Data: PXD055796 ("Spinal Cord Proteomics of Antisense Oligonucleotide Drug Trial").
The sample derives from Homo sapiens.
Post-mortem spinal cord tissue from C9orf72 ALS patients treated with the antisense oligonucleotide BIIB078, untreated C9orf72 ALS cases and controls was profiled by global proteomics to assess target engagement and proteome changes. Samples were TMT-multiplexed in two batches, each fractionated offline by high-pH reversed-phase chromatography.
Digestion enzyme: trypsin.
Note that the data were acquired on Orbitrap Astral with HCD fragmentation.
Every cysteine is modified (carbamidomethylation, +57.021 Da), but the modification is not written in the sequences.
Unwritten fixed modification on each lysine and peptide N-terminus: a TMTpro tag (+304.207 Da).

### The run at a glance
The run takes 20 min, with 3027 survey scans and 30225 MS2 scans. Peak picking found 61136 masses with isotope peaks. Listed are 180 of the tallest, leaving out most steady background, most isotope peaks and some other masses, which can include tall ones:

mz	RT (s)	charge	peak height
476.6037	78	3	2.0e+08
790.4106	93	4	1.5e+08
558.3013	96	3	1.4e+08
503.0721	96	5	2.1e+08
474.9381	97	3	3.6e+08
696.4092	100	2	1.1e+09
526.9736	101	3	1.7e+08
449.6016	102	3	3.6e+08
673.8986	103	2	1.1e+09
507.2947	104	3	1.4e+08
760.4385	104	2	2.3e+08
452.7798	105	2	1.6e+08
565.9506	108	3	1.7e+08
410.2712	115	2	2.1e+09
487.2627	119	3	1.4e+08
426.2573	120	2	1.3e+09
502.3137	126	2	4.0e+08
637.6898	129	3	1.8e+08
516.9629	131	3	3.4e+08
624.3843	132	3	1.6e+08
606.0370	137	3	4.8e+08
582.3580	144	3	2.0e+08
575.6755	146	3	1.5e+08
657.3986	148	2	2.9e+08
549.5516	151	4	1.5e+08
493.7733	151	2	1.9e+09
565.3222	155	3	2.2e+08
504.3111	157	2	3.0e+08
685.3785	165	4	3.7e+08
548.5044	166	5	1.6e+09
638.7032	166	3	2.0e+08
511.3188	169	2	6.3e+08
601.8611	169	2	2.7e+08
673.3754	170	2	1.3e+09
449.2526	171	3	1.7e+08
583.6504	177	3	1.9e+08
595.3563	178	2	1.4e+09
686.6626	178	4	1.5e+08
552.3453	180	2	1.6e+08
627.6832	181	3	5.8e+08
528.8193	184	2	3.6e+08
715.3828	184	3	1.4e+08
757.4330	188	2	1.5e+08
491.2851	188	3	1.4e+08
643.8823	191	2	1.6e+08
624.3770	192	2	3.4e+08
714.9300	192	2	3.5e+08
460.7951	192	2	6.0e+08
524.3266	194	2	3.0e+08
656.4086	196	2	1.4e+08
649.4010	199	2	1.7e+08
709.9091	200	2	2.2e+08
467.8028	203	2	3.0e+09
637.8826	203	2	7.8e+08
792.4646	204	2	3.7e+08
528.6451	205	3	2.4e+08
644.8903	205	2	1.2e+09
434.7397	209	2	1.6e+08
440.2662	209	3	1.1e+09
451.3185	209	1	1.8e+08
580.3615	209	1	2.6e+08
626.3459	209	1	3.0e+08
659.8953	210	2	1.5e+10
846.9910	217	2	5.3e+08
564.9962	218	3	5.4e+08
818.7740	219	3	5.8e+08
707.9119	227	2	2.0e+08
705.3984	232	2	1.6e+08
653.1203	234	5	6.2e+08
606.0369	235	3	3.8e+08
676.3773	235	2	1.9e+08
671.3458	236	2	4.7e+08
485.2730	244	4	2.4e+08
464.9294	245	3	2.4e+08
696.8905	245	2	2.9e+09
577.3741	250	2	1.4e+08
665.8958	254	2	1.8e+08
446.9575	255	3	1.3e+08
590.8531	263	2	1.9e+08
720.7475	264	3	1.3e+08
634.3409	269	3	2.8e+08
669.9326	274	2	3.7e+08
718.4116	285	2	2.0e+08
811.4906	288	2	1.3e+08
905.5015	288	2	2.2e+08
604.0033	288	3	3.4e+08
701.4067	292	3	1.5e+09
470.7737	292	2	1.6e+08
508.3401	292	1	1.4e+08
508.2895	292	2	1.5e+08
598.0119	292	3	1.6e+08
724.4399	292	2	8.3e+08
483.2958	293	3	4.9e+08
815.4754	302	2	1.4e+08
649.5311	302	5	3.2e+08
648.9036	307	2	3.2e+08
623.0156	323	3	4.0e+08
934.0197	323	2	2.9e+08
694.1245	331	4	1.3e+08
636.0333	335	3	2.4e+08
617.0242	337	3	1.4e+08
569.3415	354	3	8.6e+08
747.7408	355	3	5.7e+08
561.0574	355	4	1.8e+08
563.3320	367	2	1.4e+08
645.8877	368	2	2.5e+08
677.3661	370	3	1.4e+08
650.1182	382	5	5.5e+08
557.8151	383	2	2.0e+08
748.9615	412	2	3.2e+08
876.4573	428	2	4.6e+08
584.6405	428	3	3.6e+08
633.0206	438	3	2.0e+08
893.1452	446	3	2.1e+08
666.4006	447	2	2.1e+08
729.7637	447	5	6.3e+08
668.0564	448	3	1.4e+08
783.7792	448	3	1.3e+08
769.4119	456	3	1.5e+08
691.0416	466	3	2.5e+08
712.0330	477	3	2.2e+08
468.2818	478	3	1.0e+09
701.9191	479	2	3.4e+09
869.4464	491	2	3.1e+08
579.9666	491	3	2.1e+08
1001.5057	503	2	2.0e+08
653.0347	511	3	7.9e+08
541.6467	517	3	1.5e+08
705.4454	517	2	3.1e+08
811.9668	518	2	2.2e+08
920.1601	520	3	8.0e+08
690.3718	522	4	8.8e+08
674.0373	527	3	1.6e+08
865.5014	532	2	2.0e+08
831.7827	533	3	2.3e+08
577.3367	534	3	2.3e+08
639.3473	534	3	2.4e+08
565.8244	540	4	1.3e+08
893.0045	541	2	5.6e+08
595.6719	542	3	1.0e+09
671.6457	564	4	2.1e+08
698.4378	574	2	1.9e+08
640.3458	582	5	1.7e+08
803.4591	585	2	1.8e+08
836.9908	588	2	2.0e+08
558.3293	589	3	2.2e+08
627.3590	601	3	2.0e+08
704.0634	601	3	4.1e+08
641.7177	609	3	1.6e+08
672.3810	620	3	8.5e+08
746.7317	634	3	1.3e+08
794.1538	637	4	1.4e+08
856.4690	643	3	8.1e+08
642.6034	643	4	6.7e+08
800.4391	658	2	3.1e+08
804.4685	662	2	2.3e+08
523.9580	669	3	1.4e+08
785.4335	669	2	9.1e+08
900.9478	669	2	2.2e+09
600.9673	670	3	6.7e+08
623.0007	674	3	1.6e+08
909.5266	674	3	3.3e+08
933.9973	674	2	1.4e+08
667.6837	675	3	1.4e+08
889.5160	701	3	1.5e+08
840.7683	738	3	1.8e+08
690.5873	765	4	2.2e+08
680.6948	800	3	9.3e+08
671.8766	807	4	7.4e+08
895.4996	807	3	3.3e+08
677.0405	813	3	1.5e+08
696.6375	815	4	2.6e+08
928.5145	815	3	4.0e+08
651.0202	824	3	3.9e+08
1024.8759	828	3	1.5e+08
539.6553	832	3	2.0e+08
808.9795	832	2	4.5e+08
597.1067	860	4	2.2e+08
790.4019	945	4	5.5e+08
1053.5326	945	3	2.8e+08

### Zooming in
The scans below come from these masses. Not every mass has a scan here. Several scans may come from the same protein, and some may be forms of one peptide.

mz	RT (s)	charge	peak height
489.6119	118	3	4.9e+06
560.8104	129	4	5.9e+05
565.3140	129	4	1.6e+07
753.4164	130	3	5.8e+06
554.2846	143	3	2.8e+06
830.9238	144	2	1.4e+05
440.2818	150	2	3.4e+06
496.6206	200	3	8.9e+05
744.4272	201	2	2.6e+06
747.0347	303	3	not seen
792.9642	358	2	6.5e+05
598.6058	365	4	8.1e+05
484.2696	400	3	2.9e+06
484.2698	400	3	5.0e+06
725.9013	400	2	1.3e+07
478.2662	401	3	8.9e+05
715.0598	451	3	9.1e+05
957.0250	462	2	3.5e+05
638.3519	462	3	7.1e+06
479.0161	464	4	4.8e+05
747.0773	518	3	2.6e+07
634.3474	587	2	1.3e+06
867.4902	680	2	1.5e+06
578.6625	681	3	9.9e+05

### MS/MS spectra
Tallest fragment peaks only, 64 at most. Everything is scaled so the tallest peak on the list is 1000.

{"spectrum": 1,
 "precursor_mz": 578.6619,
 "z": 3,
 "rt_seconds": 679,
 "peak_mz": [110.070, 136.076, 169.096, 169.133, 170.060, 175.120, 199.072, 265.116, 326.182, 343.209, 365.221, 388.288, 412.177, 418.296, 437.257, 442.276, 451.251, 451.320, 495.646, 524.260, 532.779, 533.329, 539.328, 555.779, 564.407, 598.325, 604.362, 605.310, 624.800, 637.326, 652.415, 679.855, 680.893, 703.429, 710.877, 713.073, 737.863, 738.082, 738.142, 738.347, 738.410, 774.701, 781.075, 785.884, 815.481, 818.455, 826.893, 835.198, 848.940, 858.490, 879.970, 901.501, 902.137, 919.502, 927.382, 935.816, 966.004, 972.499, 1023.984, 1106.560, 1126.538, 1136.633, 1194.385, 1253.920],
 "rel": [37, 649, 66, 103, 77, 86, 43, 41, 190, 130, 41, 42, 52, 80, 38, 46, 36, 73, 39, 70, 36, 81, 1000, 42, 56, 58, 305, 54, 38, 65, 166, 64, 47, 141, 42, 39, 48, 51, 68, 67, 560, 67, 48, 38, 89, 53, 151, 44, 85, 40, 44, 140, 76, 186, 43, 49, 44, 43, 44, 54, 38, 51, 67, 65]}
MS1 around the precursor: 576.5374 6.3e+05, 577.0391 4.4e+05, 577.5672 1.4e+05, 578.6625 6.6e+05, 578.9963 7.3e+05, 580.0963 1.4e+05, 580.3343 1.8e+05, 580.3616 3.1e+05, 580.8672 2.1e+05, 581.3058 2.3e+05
Identified fragments:
imm. Y 136.076
int PA 169.096
y1 175.120
int TY 265.116
y3-NH3 326.182
y3 343.209
b1 418.296
y4 442.276
b2 533.329
y5 539.328
b3 604.362
y6 652.415
b4 703.429
y7 815.481
b5 818.455
b6-H2O 901.501
b6 919.502
Putative peptide: LDAVDTYIPVPAR
Confidence: 99%

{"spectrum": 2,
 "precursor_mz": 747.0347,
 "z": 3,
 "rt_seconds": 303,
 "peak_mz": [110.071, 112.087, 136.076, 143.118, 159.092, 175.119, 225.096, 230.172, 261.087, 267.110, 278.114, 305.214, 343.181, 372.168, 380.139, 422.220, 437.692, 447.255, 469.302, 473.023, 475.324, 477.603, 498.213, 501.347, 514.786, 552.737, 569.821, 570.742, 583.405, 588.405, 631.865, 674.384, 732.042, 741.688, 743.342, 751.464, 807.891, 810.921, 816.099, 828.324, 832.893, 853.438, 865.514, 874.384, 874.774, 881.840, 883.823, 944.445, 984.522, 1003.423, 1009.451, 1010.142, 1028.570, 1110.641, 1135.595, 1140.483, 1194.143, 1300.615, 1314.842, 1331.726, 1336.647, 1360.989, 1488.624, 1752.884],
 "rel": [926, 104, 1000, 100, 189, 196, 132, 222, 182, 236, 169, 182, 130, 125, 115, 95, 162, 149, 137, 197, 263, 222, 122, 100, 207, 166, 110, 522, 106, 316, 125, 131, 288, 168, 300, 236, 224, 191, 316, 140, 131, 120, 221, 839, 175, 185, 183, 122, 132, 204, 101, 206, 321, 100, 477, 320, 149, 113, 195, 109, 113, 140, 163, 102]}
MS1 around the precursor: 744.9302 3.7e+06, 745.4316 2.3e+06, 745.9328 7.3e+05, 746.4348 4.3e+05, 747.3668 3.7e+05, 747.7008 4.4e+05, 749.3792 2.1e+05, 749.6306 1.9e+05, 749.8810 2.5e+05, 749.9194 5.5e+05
Identified fragments:
imm. H 110.071
imm. R-NH3 112.087
imm. Y 136.076
y1 175.119
int HE 267.110
int YN 278.114
whole tag 305.214
y7 2+ 372.168
y8 2+ 437.692
b2 475.324
y10 2+ 570.742
b3 588.405
y7 743.342
b4 751.464
b5 865.514
y8 874.384
y9 1003.423
b6 1028.570
y10 1140.483
y13 1488.624
Putative peptide: IGLYNYAHEMTHGASDR
Confidence: 99%

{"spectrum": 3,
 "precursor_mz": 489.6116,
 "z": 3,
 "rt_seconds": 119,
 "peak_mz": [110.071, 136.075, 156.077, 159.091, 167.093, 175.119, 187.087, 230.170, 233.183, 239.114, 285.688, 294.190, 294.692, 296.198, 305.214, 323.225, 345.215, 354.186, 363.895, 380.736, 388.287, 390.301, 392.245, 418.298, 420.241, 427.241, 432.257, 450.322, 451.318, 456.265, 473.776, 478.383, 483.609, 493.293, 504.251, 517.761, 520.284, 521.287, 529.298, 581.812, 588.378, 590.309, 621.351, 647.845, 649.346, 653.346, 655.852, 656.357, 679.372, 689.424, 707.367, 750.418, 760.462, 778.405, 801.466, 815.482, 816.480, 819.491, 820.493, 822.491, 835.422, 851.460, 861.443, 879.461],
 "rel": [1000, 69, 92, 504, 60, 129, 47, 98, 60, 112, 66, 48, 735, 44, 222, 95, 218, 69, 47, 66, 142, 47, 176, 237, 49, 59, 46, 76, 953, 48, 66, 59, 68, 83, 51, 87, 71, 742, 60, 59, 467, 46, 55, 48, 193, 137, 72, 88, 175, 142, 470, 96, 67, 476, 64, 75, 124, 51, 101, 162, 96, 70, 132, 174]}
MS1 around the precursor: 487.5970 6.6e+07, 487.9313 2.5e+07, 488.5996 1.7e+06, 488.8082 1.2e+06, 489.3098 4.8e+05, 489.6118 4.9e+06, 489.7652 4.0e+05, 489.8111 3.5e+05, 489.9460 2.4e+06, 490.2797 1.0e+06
Identified fragments:
imm. H 110.071
imm. W 159.091
int TH 239.114
y2 2+ 294.692
whole tag 305.214
y3 2+ 345.215
y4 2+ 380.736
b1 392.245
y1 451.318
y5 2+ 473.776
prec-H2O 3+ 483.609
a2 493.293
b2 521.287
y2 588.378
a3 679.372
y3 689.424
b3 707.367
y4 760.462
b4 778.405
a5 851.460
b5-H2O 861.443
b5 879.461
Putative peptide: SEWATHK
Confidence: 99%

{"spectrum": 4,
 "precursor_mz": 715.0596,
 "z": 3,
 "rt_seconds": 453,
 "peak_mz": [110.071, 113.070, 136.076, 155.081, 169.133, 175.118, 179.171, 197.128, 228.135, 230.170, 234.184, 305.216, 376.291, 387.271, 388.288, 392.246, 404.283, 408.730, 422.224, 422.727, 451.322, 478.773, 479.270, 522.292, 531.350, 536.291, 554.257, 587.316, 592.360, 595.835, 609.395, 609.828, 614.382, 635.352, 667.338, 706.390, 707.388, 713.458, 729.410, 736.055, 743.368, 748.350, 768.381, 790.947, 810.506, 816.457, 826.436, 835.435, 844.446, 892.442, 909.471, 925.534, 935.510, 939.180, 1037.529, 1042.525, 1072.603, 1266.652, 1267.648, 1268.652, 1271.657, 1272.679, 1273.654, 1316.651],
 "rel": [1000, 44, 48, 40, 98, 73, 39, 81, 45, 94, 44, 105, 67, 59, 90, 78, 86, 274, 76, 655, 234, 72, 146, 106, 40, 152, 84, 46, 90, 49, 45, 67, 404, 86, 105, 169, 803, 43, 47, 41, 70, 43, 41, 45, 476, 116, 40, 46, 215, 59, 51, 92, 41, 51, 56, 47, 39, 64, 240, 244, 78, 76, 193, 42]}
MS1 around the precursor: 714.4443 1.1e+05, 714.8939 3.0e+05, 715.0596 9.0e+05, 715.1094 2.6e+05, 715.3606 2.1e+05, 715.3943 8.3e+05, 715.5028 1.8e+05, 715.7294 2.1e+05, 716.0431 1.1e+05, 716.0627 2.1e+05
Identified fragments:
imm. H 110.071
imm. Y 136.076
int PV-CO 169.133
int PV 197.128
int IN 228.135
whole tag 305.216
a1 376.291
b1 404.283
b5 2+ 422.727
y1 451.322
b6 2+ 479.270
b7 2+ 536.291
b3 592.360
b8 2+ 609.828
y2 614.382
b9 2+ 667.338
b4 707.388
y3 713.458
y4 810.506
a5 816.457
b5-H2O 826.436
b5 844.446
y5 925.534
y6 1072.603
b9-NH3 1316.651
Putative peptide: VTSDHINFDPVYK
Confidence: 99%

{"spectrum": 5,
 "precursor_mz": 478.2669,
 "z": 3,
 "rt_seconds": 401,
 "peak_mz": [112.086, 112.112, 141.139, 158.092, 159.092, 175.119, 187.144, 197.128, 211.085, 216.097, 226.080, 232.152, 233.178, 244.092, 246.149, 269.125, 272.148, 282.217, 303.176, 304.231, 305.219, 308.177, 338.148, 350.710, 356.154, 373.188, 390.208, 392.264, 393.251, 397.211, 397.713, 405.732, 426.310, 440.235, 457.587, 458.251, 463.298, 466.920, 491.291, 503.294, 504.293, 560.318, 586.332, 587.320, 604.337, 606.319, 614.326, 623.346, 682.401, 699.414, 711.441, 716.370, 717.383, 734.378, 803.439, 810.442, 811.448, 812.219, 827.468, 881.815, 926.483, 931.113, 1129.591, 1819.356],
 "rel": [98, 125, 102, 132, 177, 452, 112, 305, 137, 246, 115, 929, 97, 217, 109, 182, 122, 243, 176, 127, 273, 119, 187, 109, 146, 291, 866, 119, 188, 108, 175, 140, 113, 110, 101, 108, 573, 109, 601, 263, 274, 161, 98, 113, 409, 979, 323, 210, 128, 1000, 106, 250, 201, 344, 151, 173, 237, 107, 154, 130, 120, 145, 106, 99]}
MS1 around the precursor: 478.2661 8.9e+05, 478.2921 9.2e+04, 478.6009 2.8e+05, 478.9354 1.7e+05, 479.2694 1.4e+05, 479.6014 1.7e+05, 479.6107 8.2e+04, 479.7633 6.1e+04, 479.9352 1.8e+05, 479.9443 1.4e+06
Identified fragments:
imm. R-NH3 112.086
y1-NH3 158.092
imm. W 159.092
y1 175.119
int LT[-18.0106] 197.128
int SQ 216.097
int DQ 244.092
y2 303.176
y3-NH3 373.188
y3 390.208
y7-NH3 2+ 405.732
a1 463.298
b1 491.291
y4 503.294
y5 586.332
b2 606.319
y6 699.414
b3-H2O 716.370
b3 734.378
y7-NH3 810.442
y7 827.468
Putative peptide: WDQLT[-18.0106]LSQR
Confidence: 35%

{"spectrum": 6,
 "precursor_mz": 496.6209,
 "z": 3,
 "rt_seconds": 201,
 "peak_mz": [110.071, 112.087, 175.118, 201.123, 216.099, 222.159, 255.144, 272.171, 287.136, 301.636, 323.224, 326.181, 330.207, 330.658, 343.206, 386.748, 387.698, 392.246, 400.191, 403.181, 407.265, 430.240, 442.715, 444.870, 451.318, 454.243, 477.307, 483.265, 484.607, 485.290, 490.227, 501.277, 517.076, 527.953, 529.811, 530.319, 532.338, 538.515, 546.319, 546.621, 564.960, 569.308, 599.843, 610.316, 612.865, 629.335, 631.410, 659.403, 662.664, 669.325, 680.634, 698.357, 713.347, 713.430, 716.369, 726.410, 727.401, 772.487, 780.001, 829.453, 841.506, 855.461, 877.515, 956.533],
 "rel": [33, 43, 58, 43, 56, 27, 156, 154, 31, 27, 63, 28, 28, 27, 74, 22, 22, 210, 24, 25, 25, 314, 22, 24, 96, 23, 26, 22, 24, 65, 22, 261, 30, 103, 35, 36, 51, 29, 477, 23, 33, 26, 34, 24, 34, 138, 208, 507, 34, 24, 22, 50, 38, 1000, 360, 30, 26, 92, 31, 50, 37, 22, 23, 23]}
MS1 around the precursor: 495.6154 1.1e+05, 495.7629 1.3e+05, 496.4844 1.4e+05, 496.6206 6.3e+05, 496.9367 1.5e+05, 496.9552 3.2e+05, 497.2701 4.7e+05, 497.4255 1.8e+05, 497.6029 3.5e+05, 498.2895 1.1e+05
Identified fragments:
imm. R-NH3 112.087
y1 175.118
int IS 201.123
int SQ 216.099
y2-NH3 255.144
y2 272.171
int SQA 287.136
y3-NH3 326.181
y3 343.206
b1 392.246
y4 430.240
y5-H2O 483.265
y5 501.277
b3 546.319
y6 629.335
a4 631.410
b4 659.403
y7-H2O 698.357
y7 716.369
b5 772.487
y8 829.453
b6-H2O 841.506
Putative peptide: SPGIISQASAPR
Confidence: 99%

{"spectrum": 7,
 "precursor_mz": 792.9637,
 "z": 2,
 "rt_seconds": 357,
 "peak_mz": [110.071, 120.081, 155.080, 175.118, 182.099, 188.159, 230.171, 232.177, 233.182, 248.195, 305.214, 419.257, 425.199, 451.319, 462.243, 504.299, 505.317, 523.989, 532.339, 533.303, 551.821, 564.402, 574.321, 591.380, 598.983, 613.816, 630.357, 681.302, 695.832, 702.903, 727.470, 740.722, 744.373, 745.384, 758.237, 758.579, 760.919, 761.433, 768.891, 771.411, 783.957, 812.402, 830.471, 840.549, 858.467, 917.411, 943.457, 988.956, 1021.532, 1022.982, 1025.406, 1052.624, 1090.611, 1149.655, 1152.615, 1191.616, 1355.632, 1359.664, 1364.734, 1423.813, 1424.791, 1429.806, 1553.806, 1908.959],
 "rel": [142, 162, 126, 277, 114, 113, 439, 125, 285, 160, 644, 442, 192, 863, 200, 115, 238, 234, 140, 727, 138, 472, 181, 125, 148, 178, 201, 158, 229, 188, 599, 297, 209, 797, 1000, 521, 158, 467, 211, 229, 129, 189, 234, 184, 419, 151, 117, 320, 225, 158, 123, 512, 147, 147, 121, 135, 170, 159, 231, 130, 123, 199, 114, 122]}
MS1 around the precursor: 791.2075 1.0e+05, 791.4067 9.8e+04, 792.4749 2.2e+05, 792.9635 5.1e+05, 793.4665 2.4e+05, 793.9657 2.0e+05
Identified fragments:
whole tag 305.214
b1 419.257
y1 451.319
b2 533.303
y2 564.402
b3 630.357
y3 727.470
b4 745.384
prec-H2O 2+ 783.957
a5 830.471
y4 840.549
b5 858.467
b6 1021.532
y6 1052.624
y7-NH3 1149.655
Putative peptide: NNPDLYLK
Confidence: 99%

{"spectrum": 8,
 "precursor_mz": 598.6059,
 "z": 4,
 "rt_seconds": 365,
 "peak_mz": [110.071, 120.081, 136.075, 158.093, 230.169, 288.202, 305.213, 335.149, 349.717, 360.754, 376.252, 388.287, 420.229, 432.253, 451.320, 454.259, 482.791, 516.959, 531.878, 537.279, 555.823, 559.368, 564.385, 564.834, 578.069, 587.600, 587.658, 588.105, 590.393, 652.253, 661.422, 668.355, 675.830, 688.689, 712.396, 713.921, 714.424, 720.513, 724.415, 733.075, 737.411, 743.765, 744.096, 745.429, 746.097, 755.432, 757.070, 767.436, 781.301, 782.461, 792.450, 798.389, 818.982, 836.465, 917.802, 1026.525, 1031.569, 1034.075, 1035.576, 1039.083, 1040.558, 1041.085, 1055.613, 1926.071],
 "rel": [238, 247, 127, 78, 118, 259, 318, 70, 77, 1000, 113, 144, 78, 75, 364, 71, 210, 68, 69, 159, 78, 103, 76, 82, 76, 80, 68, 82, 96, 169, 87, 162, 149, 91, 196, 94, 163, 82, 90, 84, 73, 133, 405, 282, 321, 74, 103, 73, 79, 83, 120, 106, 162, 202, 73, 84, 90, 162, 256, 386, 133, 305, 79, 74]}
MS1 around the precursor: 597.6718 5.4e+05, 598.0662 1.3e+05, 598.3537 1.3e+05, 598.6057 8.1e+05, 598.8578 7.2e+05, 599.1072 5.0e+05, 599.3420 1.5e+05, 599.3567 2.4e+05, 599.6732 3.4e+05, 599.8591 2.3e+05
Identified fragments:
imm. Y 136.075
whole tag 305.213
y3 2+ 360.754
b1 376.252
y1 451.320
y5 2+ 482.791
y2-NH3 590.393
int LKD 661.422
b3 668.355
b7 2+ 714.424
y3 720.513
b4 767.436
b9 2+ 836.465
Putative peptide: AYEVLKDEDLRK
Confidence: 99%

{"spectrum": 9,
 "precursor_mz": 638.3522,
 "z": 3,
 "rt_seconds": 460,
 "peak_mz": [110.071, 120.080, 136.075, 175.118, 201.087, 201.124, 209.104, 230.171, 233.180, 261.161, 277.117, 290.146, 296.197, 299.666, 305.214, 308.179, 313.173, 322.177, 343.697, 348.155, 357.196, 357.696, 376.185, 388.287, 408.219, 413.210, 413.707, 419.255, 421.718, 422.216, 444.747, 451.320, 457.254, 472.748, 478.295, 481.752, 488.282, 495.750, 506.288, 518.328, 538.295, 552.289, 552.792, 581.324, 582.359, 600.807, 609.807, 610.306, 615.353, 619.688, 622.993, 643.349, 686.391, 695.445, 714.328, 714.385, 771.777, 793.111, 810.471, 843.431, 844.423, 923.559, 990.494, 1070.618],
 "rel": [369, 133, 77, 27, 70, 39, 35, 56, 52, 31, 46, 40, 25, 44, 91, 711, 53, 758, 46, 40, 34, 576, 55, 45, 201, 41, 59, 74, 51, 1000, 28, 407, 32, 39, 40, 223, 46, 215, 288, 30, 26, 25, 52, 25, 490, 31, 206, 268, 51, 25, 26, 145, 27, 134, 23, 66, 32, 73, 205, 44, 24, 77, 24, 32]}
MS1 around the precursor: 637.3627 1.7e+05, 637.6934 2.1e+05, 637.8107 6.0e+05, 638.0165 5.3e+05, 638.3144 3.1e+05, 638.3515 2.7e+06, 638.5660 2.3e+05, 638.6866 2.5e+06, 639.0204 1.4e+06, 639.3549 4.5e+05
Identified fragments:
imm. H 110.071
imm. F 120.080
int AE 201.087
int HA 209.104
int FL 261.161
int EF 277.117
whole tag 305.214
b3-H2O 2+ 313.173
b3 2+ 322.177
int AEF 348.155
b4 2+ 357.696
int FLD 376.185
b5-H2O 2+ 413.210
b5-NH3 2+ 413.707
b1 419.255
b5 2+ 422.216
y1 451.320
a2 478.295
b2-H2O 488.282
b6 2+ 495.750
b2 506.288
b7 2+ 552.289
y2 582.359
b8-H2O 2+ 600.807
b8 2+ 609.807
b8 2+ isotope 610.306
a3 615.353
b3 643.349
a4 686.391
y3 695.445
b4 714.385
y4 810.471
b5 843.431
y5 923.559
b6 990.494
y6 1070.618
Putative peptide: NSHAEFLDIMK
Confidence: 99%

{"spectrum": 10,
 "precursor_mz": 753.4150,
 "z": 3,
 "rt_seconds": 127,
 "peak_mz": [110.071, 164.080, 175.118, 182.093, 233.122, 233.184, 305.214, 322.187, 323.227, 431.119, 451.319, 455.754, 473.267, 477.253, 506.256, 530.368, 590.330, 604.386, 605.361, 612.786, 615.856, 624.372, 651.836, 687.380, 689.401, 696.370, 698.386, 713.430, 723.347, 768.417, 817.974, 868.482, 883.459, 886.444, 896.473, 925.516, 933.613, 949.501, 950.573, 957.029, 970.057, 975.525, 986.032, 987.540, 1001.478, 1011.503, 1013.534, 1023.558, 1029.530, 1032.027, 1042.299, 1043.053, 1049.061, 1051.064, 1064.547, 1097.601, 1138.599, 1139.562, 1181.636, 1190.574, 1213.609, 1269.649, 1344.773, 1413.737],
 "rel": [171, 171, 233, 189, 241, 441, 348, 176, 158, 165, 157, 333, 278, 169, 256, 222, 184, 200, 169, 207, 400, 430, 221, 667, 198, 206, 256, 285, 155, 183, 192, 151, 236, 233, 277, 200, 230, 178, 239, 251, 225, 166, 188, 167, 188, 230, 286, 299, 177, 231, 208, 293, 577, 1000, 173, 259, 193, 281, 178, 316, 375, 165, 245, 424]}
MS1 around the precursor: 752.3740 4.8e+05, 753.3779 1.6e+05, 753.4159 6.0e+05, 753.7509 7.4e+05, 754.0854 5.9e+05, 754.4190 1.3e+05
Identified fragments:
y1 175.118
whole tag 305.214
y6 590.330
b3 605.361
y9-NH3 2+ 615.856
y9 2+ 624.372
y7 687.380
b4 768.417
a5 868.482
b5 896.473
b13 2+ 986.032
b6 1011.503
b7 1139.562
y10-H2O 1344.773
Putative peptide: TQAYQDQKPGTSGLR
Confidence: 99%

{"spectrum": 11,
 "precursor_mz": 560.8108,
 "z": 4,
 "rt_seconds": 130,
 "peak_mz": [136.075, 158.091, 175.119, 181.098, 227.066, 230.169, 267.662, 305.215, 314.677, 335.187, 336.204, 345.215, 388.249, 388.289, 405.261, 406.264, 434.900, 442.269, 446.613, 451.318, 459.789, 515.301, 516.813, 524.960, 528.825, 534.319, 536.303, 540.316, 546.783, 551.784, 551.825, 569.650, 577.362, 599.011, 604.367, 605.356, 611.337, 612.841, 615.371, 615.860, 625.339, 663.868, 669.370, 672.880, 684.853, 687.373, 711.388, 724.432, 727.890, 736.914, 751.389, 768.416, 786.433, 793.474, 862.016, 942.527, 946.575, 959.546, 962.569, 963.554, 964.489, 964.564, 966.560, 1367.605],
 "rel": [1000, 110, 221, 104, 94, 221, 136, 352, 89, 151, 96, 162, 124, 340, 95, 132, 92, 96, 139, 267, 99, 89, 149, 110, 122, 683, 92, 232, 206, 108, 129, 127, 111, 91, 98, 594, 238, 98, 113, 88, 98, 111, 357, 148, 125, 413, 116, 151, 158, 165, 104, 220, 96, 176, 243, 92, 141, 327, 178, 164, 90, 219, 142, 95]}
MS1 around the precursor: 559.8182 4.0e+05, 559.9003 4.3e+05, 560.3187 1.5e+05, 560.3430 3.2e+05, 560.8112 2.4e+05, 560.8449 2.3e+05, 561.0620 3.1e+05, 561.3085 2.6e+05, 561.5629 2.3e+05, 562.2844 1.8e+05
Against scan 10, this peptide measures about 18.01 Da lighter. The peaks in common include that scan's b3, b4 and y1. Shifted by that mass, divided by the ion's charge: scan 10's y7 to 669.370, y9 2+ to 615.371.
Identified fragments:
imm. Y 136.075
y1-NH3 158.091
y1 175.119
whole tag 305.215
y7 2+ 335.187
b1 406.264
y5 515.301
b2 534.319
y13 3+ 569.650
a3 577.362
b3 605.356
y9 2+ 615.371
y10-H2O 2+ 663.868
y7 669.370
y10 2+ 672.880
y11 2+ 736.914
b4-NH3 751.389
b4 768.416
b8 2+ 786.433
Putative peptide: TQAYQDQKPGT[-18.0106]SGLR
Confidence: 50%
Other possibilities: TQAYQDQKPGTS[-18.0106]GLR (prob. 35%)
The fragments leave the site open.

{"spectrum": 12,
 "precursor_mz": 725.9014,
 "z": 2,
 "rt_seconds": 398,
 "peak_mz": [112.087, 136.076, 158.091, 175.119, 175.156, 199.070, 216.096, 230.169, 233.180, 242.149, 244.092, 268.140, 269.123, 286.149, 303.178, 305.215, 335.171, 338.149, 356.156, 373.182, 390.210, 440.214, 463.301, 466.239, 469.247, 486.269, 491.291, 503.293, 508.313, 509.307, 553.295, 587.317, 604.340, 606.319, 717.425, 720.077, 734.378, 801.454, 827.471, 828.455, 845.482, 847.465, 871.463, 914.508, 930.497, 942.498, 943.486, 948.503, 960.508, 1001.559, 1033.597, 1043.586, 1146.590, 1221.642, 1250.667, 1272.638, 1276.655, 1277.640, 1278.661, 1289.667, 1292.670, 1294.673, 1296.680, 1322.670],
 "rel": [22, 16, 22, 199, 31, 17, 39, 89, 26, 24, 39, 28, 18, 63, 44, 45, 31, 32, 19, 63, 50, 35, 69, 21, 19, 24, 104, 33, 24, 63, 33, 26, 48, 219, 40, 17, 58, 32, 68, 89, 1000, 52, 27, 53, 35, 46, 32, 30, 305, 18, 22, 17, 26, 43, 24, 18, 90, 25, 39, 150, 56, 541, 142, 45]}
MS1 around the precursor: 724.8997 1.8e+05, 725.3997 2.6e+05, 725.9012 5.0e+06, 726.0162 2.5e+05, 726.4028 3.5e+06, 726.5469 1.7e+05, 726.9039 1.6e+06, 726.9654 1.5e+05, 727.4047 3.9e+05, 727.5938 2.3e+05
Identified fragments:
imm. R-NH3 112.087
y1-NH3 158.091
y1 175.119
int SQ 216.096
int QL 242.149
int DQ 244.092
y2-NH3 286.149
y2 303.178
whole tag 305.215
y3-NH3 373.182
y3 390.210
a1 463.301
y4-NH3 486.269
b1 491.291
y4 503.293
y5-NH3 587.317
y5 604.340
b2 606.319
y6 717.425
b3 734.378
y7-H2O 827.471
y7-NH3 828.455
y7 845.482
b4 847.465
b5-H2O 930.497
y8-H2O 942.498
y8-NH3 943.486
b5 948.503
y8 960.508
b6-H2O 1043.586
Putative peptide: WDQLTLSQR
Confidence: 99%

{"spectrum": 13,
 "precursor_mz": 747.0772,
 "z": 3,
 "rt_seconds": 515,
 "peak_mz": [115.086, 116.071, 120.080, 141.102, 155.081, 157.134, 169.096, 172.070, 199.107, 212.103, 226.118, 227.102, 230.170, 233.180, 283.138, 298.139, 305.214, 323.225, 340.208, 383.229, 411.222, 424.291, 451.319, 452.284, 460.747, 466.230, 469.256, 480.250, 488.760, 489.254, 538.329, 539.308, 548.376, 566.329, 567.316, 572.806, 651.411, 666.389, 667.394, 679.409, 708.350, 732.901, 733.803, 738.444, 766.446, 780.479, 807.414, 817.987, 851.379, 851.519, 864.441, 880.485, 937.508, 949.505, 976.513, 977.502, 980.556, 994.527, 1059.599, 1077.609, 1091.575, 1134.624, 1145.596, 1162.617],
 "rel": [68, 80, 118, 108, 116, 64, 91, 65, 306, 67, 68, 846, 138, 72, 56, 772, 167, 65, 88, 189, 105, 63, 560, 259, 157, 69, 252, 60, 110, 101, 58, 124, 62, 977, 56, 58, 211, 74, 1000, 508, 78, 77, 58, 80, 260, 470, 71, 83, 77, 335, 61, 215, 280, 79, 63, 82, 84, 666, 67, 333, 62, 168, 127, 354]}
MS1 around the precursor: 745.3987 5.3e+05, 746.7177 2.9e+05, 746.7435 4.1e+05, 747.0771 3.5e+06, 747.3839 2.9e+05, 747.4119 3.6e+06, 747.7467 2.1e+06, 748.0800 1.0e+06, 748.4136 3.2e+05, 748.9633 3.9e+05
Identified fragments:
imm. F 120.080
int PA-CO 141.102
int GP 155.081
int PA 169.096
int NG 172.070
int PE-CO 199.107
int GGP 212.103
int GPA 226.118
int PE 227.102
int GGPA 283.138
int APE 298.139
whole tag 305.214
int PEAI 411.222
a1 424.291
y1 451.319
b1 452.284
int PAPEA 466.230
a2 538.329
y7 2+ 539.308
b2 566.329
a3 651.411
y3 667.394
b3 679.409
a4 738.444
b4 766.446
y4 780.479
y5 851.519
b5 880.485
b6 937.508
b7-H2O 976.513
b7-NH3 977.502
y6 980.556
b7 994.527
y7-H2O 1059.599
y7 1077.609
b8 1091.575
a9 1134.624
b9-NH3 1145.596
b9 1162.617
Putative peptide: FNISNGGPAPEAITDK
Confidence: 99%

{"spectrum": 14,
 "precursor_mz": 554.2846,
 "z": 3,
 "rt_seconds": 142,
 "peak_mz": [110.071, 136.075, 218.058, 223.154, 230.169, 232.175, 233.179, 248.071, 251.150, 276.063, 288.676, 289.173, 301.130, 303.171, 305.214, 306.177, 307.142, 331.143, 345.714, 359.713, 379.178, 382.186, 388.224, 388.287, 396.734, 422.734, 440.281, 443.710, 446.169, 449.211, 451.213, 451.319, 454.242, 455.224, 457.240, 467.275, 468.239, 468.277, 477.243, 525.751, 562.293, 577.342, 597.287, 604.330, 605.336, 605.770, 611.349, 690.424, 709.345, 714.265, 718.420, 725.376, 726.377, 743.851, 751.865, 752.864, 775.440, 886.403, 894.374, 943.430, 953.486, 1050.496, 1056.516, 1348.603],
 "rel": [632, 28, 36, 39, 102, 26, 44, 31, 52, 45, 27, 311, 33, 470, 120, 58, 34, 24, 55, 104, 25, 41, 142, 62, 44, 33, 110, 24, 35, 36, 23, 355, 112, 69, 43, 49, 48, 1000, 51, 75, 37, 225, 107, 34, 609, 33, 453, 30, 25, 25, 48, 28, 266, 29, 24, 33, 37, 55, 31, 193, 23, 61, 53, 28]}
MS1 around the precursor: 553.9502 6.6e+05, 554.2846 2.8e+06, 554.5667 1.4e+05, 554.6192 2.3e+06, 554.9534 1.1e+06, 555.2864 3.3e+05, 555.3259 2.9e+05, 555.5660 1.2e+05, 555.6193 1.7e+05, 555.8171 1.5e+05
Identified fragments:
imm. H 110.071
imm. Y 136.075
int GC 218.058
int HL-CO 223.154
int CN[+0.9840]-CO 248.071
int HL 251.150
int CN[+0.9840] 276.063
b2 2+ 303.171
whole tag 305.214
y2 2+ 306.177
int LGC 331.143
b3 2+ 359.713
b4 2+ 388.224
a1 440.281
y4 2+ 443.710
int LGCN[+0.9840] 446.169
y1 451.319
b5 2+ 468.239
b1 468.277
b6 2+ 525.751
a2 577.342
y7 2+ 597.287
b2 605.336
b7 2+ 605.770
y2 611.349
a3 690.424
y3-NH3 709.345
b3 718.420
y3 726.377
b4 775.440
y4 886.403
y5 943.430
b6 1050.496
y6 1056.516
Putative peptide: YHLGCN[+0.9840]CK
Confidence: 99%

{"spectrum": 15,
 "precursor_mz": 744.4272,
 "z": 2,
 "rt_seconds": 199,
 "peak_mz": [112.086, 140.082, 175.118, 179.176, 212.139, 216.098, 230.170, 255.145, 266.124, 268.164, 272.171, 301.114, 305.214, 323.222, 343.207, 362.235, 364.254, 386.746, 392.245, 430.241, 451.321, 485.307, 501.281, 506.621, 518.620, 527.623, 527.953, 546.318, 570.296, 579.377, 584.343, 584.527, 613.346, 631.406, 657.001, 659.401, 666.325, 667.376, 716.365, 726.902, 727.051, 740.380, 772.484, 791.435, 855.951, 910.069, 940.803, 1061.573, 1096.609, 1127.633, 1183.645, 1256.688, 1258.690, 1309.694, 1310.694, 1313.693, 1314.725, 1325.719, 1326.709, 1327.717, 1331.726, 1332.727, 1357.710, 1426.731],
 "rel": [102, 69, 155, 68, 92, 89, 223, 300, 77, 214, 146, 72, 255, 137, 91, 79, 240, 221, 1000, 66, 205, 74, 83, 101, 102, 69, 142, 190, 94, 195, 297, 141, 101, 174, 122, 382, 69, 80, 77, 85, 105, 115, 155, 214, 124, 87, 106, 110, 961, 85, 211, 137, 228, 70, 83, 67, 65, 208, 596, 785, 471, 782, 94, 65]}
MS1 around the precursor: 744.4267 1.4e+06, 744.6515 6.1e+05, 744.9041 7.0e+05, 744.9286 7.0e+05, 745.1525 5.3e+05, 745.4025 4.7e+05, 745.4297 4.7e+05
The same neutral mass as scan 6, at another charge and at about the same time. Shared peaks include that scan's b4, b5, y1, y2, y3, y4, y5 and y7.
Identified fragments:
imm. R-NH3 112.086
y1 175.118
y2-NH3 255.145
int PGI 268.164
y2 272.171
whole tag 305.214
y3 343.207
a1 364.254
b1 392.245
y4 430.241
y5 501.281
b3 546.318
a4 631.406
b4 659.401
y7 716.365
b5 772.484
y11 1096.609
b9-H2O 1127.633
Putative peptide: SPGIISQASAPR
Confidence: 99%

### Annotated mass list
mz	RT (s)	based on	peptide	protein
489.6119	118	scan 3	SEWATHK	IL6ST
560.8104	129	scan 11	TQAYQDQKPGT[-18.0106]SGLR (site uncertain)	PGM1
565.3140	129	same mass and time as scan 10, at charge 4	TQAYQDQKPGTSGLR	PGM1
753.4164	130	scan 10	TQAYQDQKPGTSGLR	PGM1
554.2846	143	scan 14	YHLGCN[+0.9840]CK	TIMP3
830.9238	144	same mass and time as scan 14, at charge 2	YHLGCN[+0.9840]CK	TIMP3
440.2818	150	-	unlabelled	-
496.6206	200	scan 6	SPGIISQASAPR	DMTN
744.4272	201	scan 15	SPGIISQASAPR	DMTN
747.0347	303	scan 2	IGLYNYAHEMTHGASDR	NCKAP1
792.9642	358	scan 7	NNPDLYLK	TATDN1
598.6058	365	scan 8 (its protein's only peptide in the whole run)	AYEVLKDEDLRK	DNAJC10 (rests on one peptide)
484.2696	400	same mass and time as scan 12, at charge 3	WDQLTLSQR	TIMP3
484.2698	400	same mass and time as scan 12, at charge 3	WDQLTLSQR	TIMP3
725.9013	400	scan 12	WDQLTLSQR	TIMP3
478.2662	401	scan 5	WDQLT[-18.0106]LSQR (only a guess)	TIMP3, if the peptide is right
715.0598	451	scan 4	VTSDHINFDPVYK	IL6ST
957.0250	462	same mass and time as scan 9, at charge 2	NSHAEFLDIMK	TATDN1
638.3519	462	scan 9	NSHAEFLDIMK	TATDN1
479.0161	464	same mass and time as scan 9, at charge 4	NSHAEFLDIMK	TATDN1
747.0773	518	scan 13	FNISNGGPAPEAITDK	PGM1
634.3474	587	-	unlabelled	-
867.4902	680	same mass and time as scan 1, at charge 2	LDAVDTYIPVPAR	TUFM
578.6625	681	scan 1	LDAVDTYIPVPAR	TUFM

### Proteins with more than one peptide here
- Scans 3 and 4: 2 peptides of Interleukin-6 receptor subunit beta (IL6ST, P40189). These scans cover residues 162-168 and 207-219 of its 918 residues.
- Scans 7 and 9: 2 peptides of Deoxyribonuclease TATDN1 (TATDN1, Q6P1N9). These scans cover residues 87-94 and 152-162 of its 297 residues.
- Scans 10, 11 and 13: 2 peptides of Phosphoglucomutase-1 (PGM1, P36871). These scans cover residues 9-23 and 131-146 of its 562 residues.
- Scans 12 and 14: 2 peptides of Metalloproteinase inhibitor 3 (TIMP3, P35625). These scans cover residues 124-132 and 139-146 of its 211 residues. Scan 5 may belong here too.